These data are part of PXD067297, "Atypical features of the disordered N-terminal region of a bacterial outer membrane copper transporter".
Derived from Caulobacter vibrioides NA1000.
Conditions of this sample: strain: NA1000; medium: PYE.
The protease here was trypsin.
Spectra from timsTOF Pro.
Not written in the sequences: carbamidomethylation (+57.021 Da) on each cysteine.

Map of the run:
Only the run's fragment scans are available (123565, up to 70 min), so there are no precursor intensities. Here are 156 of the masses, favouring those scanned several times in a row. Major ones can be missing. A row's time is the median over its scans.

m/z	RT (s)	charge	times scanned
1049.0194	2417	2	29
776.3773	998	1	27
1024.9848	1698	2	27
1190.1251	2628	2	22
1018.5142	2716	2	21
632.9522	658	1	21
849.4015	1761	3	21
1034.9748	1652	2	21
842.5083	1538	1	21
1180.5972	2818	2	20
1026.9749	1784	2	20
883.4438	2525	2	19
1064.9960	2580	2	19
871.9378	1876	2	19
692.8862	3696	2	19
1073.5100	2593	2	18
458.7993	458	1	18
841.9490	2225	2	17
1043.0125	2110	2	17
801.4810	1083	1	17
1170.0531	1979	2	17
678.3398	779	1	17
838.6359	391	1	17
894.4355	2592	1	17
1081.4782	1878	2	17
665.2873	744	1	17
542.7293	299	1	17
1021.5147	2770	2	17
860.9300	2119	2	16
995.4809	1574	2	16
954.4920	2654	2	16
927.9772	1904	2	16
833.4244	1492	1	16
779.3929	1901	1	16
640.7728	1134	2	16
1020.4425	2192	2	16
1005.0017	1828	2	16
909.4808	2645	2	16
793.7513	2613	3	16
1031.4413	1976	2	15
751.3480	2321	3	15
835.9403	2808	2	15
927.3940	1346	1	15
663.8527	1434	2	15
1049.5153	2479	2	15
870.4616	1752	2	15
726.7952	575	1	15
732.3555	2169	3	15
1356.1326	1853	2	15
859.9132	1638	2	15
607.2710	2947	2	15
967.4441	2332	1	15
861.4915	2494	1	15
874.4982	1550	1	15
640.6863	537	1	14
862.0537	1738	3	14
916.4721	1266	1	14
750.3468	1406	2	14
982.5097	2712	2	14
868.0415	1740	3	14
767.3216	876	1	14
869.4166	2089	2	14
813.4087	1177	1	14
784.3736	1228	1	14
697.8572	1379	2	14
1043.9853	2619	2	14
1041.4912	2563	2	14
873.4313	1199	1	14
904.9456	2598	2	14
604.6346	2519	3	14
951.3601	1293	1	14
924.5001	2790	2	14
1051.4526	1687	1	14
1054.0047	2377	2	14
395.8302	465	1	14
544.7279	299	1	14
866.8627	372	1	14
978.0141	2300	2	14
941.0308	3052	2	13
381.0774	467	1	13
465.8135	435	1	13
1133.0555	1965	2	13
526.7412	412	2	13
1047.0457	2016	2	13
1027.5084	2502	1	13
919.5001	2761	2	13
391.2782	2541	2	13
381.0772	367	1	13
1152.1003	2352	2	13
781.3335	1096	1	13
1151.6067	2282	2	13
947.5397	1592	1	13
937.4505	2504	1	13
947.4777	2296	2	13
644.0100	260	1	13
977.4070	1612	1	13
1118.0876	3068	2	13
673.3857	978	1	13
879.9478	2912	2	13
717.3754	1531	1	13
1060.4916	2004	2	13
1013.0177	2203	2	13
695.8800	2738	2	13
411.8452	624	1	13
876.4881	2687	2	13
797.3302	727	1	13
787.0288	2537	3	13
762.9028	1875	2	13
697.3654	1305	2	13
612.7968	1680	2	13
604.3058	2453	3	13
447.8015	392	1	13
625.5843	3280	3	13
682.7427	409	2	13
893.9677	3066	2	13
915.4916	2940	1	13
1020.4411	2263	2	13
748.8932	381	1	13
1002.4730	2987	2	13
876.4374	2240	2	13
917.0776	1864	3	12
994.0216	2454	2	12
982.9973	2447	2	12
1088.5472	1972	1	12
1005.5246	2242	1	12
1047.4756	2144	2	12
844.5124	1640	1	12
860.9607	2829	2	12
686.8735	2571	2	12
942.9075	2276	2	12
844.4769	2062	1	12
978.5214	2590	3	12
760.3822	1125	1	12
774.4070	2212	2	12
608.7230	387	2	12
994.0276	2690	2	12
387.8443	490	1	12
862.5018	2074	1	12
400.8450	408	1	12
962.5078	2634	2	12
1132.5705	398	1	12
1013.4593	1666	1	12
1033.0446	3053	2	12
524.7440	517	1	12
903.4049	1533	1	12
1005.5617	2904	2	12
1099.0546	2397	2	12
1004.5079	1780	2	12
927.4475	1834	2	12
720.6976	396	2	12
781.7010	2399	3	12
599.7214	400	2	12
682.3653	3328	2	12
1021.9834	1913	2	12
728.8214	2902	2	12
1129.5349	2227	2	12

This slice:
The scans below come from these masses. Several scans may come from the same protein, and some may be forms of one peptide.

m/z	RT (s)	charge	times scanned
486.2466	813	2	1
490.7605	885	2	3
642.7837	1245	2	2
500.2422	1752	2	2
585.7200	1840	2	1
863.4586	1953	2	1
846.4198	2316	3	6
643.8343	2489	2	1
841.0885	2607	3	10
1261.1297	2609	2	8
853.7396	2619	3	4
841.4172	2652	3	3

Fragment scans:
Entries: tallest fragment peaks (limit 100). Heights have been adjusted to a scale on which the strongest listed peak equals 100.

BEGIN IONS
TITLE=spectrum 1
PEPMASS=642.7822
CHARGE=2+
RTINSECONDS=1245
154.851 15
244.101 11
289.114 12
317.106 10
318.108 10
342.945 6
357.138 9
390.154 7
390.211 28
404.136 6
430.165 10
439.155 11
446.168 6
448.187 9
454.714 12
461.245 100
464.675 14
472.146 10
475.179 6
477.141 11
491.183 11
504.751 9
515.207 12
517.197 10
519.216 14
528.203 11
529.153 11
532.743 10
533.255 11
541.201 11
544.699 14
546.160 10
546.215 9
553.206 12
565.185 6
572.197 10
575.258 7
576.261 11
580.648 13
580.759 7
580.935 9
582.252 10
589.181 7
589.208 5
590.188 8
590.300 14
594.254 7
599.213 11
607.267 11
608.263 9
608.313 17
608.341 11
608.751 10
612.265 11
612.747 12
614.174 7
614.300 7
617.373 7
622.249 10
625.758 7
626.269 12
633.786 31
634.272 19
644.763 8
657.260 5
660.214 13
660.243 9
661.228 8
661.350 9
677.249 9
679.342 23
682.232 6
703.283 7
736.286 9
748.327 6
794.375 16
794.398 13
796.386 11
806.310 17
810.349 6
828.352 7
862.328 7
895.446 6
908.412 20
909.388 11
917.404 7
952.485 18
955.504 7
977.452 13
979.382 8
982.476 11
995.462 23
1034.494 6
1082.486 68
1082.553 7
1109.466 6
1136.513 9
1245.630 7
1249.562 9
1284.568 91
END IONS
First choice: AMSSNDAFATGGR 0.99
Ion assignments:
m/z 289.114: int(SSN)
m/z 317.106: int(SND)
m/z 390.211: y4+
m/z 404.136: int(SSND)
m/z 454.714: y9++
m/z 461.245: y5+
m/z 491.183: b5+
m/z 532.743: y11-H2O++
m/z 589.181: b6-NH3+
m/z 590.300: y6-H2O+
m/z 607.267: y12++
m/z 608.313: y6+
m/z 633.786: p-H2O++
m/z 634.272: p-NH3++
m/z 661.350: y7-H2O+
m/z 677.249: b7+
m/z 679.342: y7+
m/z 794.375: y8+
m/z 806.310: b8-H2O+
m/z 908.412: y9+
m/z 977.452: y10-H2O+
m/z 979.382: b10-NH3+
m/z 995.462: y10+
m/z 1082.486: y11+

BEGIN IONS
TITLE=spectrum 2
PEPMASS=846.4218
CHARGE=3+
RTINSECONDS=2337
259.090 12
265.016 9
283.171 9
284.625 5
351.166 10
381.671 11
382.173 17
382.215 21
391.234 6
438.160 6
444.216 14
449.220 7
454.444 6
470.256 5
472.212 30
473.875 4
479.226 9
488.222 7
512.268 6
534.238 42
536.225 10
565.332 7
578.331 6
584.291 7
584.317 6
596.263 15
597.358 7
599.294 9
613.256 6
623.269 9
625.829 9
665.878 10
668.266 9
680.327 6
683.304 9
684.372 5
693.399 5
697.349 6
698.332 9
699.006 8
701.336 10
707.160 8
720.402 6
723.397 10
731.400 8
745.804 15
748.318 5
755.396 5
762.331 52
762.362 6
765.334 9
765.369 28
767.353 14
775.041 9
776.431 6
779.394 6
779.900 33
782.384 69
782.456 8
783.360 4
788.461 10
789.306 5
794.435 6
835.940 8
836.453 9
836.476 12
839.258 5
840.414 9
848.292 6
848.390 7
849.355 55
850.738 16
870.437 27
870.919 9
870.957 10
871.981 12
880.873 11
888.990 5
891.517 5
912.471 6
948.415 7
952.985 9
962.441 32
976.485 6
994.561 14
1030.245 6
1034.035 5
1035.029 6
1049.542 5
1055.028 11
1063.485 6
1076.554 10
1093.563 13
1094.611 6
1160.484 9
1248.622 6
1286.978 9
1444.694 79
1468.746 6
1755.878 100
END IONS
First choice: AQSNAPNVPLTPGVQTISPMPM(+15.99)DR 0.90
Ion assignments:
m/z 381.671: y6++
m/z 472.212: b5+
m/z 534.238: y4+
m/z 565.332: int(PLTPGV)
m/z 683.304: b7+
m/z 698.332: y6-CH4SO+
m/z 762.331: y6+
m/z 782.384: b8+
m/z 840.414: p-H2O+++
m/z 849.355: y7+
m/z 962.441: y8+
m/z 976.485: y18-NH3++
m/z 1063.485: y9+
m/z 1076.554: b11-NH3+
m/z 1093.563: b11+
m/z 1444.694: y13+
m/z 1755.878: y16+

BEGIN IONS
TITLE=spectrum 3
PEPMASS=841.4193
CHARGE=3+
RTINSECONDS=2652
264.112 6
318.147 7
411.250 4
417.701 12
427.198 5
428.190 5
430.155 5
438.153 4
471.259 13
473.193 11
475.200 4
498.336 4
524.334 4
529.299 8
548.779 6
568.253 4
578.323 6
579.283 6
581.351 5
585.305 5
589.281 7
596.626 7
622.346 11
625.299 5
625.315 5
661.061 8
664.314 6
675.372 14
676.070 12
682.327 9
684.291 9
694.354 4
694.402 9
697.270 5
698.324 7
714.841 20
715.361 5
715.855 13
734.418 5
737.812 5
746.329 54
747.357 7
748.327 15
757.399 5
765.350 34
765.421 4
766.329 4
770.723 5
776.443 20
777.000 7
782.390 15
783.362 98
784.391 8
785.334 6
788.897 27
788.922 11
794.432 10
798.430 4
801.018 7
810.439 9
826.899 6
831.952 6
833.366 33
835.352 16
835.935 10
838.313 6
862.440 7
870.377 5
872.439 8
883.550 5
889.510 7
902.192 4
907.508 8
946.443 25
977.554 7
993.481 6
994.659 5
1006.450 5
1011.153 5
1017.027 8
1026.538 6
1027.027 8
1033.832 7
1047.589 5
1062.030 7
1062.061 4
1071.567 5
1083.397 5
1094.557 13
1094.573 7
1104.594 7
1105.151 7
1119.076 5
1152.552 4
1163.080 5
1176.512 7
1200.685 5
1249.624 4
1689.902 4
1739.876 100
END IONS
First choice: AQSN(+0.98)APNVPLTPGVQTISPMPMDR 0.40; alternatively AQ(+0.98)SNAPNVPLTPGVQTISPMPMDR 0.40
Positional isomers that this scan does not fully resolve.
Ion assignments under the best match:
m/z 473.193: b5+
m/z 579.283: y10-H2O++
m/z 684.291: b7+
m/z 714.841: y13++
m/z 746.329: y6+
m/z 765.350: b8-H2O+
m/z 766.329: b8-NH3+
m/z 783.362: b8+
m/z 833.366: y7+
m/z 946.443: y8+
m/z 993.481: b10+
m/z 1017.027: y19-NH3++
m/z 1094.557: b11+
m/z 1689.902: b17+
m/z 1739.876: y16+

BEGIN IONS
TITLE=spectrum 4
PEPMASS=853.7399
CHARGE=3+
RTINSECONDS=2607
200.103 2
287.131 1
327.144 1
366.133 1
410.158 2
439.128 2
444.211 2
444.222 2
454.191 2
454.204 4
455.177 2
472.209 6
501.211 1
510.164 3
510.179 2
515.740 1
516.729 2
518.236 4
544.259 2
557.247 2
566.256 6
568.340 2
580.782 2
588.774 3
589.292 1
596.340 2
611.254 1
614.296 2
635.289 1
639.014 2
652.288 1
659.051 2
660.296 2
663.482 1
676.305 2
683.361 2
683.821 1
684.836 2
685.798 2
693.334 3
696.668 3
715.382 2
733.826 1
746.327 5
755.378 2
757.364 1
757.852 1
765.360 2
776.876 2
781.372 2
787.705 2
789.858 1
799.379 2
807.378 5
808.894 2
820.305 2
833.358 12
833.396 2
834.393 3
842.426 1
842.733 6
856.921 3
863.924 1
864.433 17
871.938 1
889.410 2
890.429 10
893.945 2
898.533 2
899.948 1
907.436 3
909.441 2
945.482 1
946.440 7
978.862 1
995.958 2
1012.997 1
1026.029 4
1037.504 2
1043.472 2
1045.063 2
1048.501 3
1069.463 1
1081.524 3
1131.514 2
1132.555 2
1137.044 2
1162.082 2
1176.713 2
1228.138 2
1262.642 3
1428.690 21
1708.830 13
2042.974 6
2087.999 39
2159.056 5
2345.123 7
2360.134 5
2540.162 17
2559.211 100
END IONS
First choice: unknown

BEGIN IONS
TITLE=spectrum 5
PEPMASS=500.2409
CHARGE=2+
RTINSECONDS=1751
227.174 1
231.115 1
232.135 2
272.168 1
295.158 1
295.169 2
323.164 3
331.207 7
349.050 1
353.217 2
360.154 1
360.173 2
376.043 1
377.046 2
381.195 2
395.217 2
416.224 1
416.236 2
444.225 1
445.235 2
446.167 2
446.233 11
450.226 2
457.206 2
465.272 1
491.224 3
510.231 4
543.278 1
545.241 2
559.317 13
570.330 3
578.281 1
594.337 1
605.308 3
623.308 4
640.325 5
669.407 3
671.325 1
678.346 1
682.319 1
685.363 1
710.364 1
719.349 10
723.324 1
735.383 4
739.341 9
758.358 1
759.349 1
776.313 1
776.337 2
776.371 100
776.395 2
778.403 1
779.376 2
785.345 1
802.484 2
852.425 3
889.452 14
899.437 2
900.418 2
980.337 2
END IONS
First choice: MVEPPQGLE 0.90
Ion assignments:
m/z 231.115: b2+
m/z 360.154: b3+
m/z 457.206: b4+
m/z 543.278: y5+
m/z 623.308: y6-NH3+
m/z 640.325: y6+
m/z 682.319: b6+
m/z 739.341: b7+
m/z 852.425: b8+

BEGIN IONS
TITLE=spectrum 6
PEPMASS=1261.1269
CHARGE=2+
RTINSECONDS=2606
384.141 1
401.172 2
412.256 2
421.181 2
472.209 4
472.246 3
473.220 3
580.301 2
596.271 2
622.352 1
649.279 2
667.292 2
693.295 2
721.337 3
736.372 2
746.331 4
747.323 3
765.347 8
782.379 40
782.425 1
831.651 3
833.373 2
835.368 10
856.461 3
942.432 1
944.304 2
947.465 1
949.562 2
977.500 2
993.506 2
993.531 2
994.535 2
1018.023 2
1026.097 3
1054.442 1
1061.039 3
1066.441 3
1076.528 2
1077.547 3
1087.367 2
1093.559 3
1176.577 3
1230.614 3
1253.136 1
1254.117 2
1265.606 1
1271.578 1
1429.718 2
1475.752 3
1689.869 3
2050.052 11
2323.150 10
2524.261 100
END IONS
Compared with scan 2, this peptide measures about 16.00 Da lighter. Recurring here: that scan's b5+, b8+ and b11+. Moved by the same mass: scan 2's y6+ to 746.331.
First choice: AQSNAPNVPLTPGVQTISPMPMDR 0.90
Ion assignments:
m/z 401.172: b4+
m/z 421.181: y3+
m/z 472.209: b5+
m/z 622.352: int(PNVPLT)
m/z 649.279: y5+
m/z 746.331: y6+
m/z 765.347: b8-NH3+
m/z 782.379: b8+
m/z 833.373: y7+
m/z 1061.039: y20++
m/z 1076.528: b11-NH3+
m/z 1093.559: b11+
m/z 1230.614: b13-NH3+
m/z 2050.052: y19+

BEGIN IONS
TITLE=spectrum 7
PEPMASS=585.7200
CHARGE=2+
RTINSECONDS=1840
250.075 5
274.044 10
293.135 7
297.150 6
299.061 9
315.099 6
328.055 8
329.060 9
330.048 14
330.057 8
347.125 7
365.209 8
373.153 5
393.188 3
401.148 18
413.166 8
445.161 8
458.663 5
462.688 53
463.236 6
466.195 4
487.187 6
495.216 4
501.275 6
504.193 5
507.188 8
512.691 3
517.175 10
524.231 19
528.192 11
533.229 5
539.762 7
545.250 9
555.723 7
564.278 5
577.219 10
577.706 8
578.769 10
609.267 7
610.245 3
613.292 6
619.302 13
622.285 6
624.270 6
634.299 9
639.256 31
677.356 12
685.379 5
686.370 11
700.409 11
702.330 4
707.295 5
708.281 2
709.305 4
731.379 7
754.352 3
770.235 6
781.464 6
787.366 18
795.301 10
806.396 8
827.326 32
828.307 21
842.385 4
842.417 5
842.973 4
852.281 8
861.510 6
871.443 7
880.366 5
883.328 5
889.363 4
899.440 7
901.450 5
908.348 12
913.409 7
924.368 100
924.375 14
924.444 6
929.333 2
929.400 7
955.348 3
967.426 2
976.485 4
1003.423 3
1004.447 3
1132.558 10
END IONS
First choice: DMPGMDMSMR 0.99
Ion assignments:
m/z 373.153: a4+
m/z 393.188: y3+
m/z 401.148: b4+
m/z 462.688: y8++
m/z 524.231: y4+
m/z 577.219: p-NH3++
m/z 639.256: y5+
m/z 827.326: y7+
m/z 924.375: y8+

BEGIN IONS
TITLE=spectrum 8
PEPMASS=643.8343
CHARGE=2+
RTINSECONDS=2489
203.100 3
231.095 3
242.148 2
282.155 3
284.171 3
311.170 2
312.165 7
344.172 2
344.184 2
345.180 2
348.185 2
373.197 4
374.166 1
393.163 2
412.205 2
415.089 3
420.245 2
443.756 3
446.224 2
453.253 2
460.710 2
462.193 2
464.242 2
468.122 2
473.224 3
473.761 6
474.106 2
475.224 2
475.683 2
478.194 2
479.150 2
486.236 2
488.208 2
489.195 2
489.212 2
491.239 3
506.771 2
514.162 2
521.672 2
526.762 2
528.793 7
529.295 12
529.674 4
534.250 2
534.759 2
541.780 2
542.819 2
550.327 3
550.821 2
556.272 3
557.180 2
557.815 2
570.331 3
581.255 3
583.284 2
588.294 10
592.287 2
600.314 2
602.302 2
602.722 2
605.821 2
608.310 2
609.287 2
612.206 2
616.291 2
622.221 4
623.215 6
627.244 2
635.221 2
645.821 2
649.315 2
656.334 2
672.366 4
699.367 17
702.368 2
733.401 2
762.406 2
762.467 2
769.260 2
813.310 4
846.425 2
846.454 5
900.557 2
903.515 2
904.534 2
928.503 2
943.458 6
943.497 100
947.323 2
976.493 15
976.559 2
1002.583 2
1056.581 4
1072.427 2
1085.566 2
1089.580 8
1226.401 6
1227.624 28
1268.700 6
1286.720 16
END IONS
First choice: TEIPFENLAPR 0.90
Ion assignments:
m/z 203.100: a2+
m/z 231.095: b2+
m/z 344.184: b3+
m/z 374.166: int(PFE)
m/z 528.793: y9++
m/z 570.331: y5+
m/z 588.294: b5+
m/z 699.367: y6+
m/z 846.454: y7+
m/z 943.497: y8+
m/z 1056.581: y9+

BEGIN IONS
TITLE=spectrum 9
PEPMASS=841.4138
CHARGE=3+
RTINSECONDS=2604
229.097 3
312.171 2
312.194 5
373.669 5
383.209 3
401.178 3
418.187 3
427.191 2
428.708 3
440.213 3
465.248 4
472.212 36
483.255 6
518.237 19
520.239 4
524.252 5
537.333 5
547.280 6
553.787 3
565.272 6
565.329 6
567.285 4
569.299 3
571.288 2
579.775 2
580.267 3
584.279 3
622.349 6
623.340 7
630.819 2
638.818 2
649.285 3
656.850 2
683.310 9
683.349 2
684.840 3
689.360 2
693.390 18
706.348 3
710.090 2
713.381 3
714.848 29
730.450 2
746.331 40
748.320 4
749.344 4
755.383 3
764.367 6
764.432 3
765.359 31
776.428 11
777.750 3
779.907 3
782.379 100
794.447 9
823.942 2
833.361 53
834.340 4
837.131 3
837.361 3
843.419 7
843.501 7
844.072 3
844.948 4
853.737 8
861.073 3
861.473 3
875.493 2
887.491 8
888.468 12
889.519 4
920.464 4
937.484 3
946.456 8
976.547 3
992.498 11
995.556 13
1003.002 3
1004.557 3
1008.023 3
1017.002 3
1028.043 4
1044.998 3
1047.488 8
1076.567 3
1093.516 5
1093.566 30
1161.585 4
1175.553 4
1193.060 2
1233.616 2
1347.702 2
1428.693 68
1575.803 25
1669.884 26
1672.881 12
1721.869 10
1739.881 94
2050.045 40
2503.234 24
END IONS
First choice: AQSNAPNVPLTPGVQTISPMPMDR selected as M+1 0.90
Ion assignments:
m/z 312.194: int(PLT)
m/z 373.669: y6++
m/z 401.178: b4+
m/z 472.212: b5+
m/z 483.255: int(PGVQT)
m/z 518.237: y4+
m/z 524.252: y9++
m/z 649.285: y5+
m/z 683.310: b7+
m/z 714.848: y13++
m/z 746.331: y6+
m/z 764.367: b8-H2O+
m/z 765.359: b8-NH3+
m/z 782.379: b8+
m/z 833.361: y7+
m/z 946.456: y8+
m/z 1017.002: y19-NH3++
m/z 1047.488: y9+
m/z 1093.566: b11+
m/z 1161.585: y22++
m/z 1175.553: y10+
m/z 1428.693: y13+
m/z 1575.803: b16+
m/z 1721.869: y16-H2O+
m/z 1739.881: y16+
m/z 2050.045: y19+

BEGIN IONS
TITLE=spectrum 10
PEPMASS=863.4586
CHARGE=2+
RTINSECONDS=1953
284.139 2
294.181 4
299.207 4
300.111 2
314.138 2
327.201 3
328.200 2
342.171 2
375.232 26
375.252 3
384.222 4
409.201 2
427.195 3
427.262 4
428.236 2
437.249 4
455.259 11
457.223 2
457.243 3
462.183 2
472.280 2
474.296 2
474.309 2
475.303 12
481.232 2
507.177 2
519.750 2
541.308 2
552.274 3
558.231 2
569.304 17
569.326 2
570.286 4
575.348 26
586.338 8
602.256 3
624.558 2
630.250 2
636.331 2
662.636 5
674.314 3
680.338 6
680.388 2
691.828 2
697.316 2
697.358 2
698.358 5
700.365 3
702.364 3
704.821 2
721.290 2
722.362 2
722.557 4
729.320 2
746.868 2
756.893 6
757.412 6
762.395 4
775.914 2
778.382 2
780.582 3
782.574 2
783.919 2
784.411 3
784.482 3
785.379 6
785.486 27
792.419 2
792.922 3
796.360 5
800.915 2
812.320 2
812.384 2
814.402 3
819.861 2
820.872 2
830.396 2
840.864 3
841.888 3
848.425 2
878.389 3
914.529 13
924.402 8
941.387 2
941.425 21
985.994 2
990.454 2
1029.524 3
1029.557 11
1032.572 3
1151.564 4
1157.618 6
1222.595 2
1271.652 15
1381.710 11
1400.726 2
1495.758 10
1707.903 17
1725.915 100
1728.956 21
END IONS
First choice: AAALQNQDEPITVSIR 0.99
Ion assignments:
m/z 299.207: a4+
m/z 327.201: b4+
m/z 375.232: y3+
m/z 384.222: int(AALQ)
m/z 427.262: a5+
m/z 437.249: b5-H2O+
m/z 455.259: b5+
m/z 474.309: y4+
m/z 541.308: a6+
m/z 552.274: b6-NH3+
m/z 569.304: b6+
m/z 575.348: y5+
m/z 636.331: y11++
m/z 680.338: b7-NH3+
m/z 697.358: b7+
m/z 700.365: y12++
m/z 756.893: y13++
m/z 785.486: y7+
m/z 792.419: y14++
m/z 792.922: y14++ isotope
m/z 812.384: b8+
m/z 914.529: y8+
m/z 924.402: b9-NH3+
m/z 941.425: b9+
m/z 1029.557: y9+
m/z 1151.564: b11+
m/z 1157.618: y10+
m/z 1271.652: y11+
m/z 1381.710: y12-H2O+
m/z 1495.758: y13-NH3+
m/z 1725.915: p+

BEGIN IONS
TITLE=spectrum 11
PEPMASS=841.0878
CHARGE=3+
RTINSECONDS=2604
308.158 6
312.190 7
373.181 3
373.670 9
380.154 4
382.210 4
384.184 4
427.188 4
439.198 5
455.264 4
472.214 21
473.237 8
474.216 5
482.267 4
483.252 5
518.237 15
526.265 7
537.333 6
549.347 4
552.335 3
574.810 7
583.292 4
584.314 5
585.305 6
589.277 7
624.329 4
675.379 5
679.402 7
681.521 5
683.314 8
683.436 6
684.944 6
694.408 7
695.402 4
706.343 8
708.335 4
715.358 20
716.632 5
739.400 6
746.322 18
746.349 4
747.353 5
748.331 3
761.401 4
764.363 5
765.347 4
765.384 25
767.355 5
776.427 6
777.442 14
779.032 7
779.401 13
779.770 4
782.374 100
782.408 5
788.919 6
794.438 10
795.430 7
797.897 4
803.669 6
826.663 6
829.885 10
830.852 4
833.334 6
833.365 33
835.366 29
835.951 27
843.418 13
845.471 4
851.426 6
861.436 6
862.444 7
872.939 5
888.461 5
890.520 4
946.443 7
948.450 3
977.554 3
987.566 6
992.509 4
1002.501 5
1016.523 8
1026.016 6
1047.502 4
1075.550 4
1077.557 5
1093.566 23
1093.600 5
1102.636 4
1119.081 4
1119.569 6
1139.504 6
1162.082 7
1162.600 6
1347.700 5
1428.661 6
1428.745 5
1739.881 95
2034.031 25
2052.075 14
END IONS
Same neutral mass as scan 6, in a different charge state and at about the same time. The peaks in common include scan 6's b5+, b8+, b11+, y6+ and y7+.
First choice: AQSNAPNVPLTPGVQTISPMPMDR 0.90
Ion assignments:
m/z 312.190: int(PLT)
m/z 373.670: y6++
m/z 382.210: int(APNV)
m/z 472.214: b5+
m/z 483.252: int(PGVQT)
m/z 518.237: y4+
m/z 683.314: b7+
m/z 706.343: y13-NH3++
m/z 746.322: y6+
m/z 764.363: b8-H2O+
m/z 765.347: b8-NH3+
m/z 765.384: y14++
m/z 782.374: b8+
m/z 833.365: y7+
m/z 861.436: b9-H2O+
m/z 946.443: y8+
m/z 992.509: b10+
m/z 1016.523: y19-H2O++
m/z 1047.502: y9+
m/z 1075.550: b11-H2O+
m/z 1093.566: b11+
m/z 1739.881: y16+

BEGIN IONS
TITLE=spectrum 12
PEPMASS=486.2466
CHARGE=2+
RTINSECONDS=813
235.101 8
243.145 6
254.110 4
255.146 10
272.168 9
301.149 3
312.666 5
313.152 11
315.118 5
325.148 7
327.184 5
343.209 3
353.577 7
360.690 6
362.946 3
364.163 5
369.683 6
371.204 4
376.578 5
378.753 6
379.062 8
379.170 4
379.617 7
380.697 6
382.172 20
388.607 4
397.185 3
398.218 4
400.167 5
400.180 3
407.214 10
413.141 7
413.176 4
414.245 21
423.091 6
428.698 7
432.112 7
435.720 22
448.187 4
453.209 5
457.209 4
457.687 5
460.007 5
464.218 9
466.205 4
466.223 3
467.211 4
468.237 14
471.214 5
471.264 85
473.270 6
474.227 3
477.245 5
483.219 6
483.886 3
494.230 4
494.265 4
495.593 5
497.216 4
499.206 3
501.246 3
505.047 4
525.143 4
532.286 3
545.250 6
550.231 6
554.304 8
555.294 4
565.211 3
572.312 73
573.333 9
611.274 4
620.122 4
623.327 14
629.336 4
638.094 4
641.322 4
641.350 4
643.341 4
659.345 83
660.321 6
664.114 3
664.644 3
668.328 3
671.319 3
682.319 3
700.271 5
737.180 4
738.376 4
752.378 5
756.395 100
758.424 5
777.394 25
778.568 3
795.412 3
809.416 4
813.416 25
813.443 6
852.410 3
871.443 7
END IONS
First choice: TGGPSTGAAPR 0.99
Ion assignments:
m/z 255.146: y2-NH3+
m/z 272.168: y2+
m/z 301.149: int(TGAA)
m/z 313.152: b4+
m/z 343.209: y3+
m/z 382.172: b5-H2O+
m/z 400.180: b5+
m/z 407.214: y9++
m/z 414.245: y4+
m/z 435.720: y10++
m/z 471.264: y5+
m/z 477.245: p-H2O++
m/z 483.219: b6-H2O+
m/z 554.304: y6-H2O+
m/z 555.294: y6-NH3+
m/z 572.312: y6+
m/z 611.274: b8-H2O+
m/z 641.322: y7-H2O+
m/z 659.345: y7+
m/z 682.319: b9-H2O+
m/z 738.376: y8-H2O+
m/z 756.395: y8+
m/z 795.412: y9-H2O+
m/z 813.416: y9+

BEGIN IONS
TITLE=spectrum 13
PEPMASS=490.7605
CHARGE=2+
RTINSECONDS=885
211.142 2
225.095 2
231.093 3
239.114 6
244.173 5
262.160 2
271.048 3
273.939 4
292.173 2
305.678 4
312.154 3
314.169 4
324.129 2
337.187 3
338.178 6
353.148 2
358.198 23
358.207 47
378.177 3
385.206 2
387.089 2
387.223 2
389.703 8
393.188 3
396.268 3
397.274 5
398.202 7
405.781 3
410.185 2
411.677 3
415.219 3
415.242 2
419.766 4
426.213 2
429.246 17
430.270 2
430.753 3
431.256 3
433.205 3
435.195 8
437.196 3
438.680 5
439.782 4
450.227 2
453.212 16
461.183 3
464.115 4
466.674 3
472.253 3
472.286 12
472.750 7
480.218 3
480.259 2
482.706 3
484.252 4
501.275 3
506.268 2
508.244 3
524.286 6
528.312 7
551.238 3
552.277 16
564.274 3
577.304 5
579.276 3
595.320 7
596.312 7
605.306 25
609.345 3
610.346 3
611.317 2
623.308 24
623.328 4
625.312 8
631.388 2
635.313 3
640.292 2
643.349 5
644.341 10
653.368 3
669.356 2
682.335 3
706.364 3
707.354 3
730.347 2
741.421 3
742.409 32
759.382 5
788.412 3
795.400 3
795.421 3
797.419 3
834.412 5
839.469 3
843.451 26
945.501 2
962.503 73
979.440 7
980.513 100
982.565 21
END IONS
First choice: HTVN(+0.98)VAPGGK 0.99
Ion assignments:
m/z 239.114: b2+
m/z 314.169: int(VN(+0.98)V)
m/z 338.178: b3+
m/z 358.207: y4+
m/z 385.206: int(VN(+0.98)VA)
m/z 415.219: int(TVN(+0.98)V)
m/z 429.246: y5+
m/z 435.195: b4-H2O+
m/z 453.212: b4+
m/z 524.286: a5+
m/z 528.312: y6+
m/z 552.277: b5+
m/z 595.320: a6+
m/z 605.306: b6-H2O+
m/z 623.308: b6+
m/z 643.349: y7+
m/z 742.409: y8+
m/z 759.382: b8-H2O+
m/z 834.412: b9+
m/z 843.451: y9+
m/z 980.513: p+

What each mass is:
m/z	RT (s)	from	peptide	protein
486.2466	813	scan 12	TGGPSTGAAPR	tolR
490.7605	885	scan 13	HTVN(+0.98)VAPGGK	Multicopper oxidase PcoA (A0A0H3C598)
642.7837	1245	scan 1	AMSSNDAFATGGR	tolR
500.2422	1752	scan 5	MVEPPQGLE	Multicopper oxidase PcoA (A0A0H3C598)
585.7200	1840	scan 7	DMPGMDMSMR	Multicopper oxidase PcoA (A0A0H3C598)
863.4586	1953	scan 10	AAALQNQDEPITVSIR	tolR
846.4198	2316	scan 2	AQSNAPNVPLTPGVQTISPMPM(+15.99)DR	Multicopper oxidase PcoA (A0A0H3C598)
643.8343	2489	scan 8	TEIPFENLAPR	tolR
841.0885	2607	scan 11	AQSNAPNVPLTPGVQTISPMPMDR	Multicopper oxidase PcoA (A0A0H3C598)
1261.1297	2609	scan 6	AQSNAPNVPLTPGVQTISPMPMDR	Multicopper oxidase PcoA (A0A0H3C598)
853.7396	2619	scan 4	no label	-
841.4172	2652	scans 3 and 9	AQSNAPNVPLTPGVQTISPMPMDR selected as M+1	Multicopper oxidase PcoA (A0A0H3C598)

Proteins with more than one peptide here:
- Scans 1, 8, 10 and 12: 4 peptides of TolR protein (tolR, A0A0H3CEM6). These scans cover residues 2-14, 66-81, 91-101 and 148-158 of its 172 residues.
- Scans 2, 3, 5, 6, 7, 9, 11 and 13: 4 peptides of Multicopper oxidase PcoA (CCNA_01015, A0A0H3C598). These scans cover residues 372-414 and 511-520 of its 561 residues.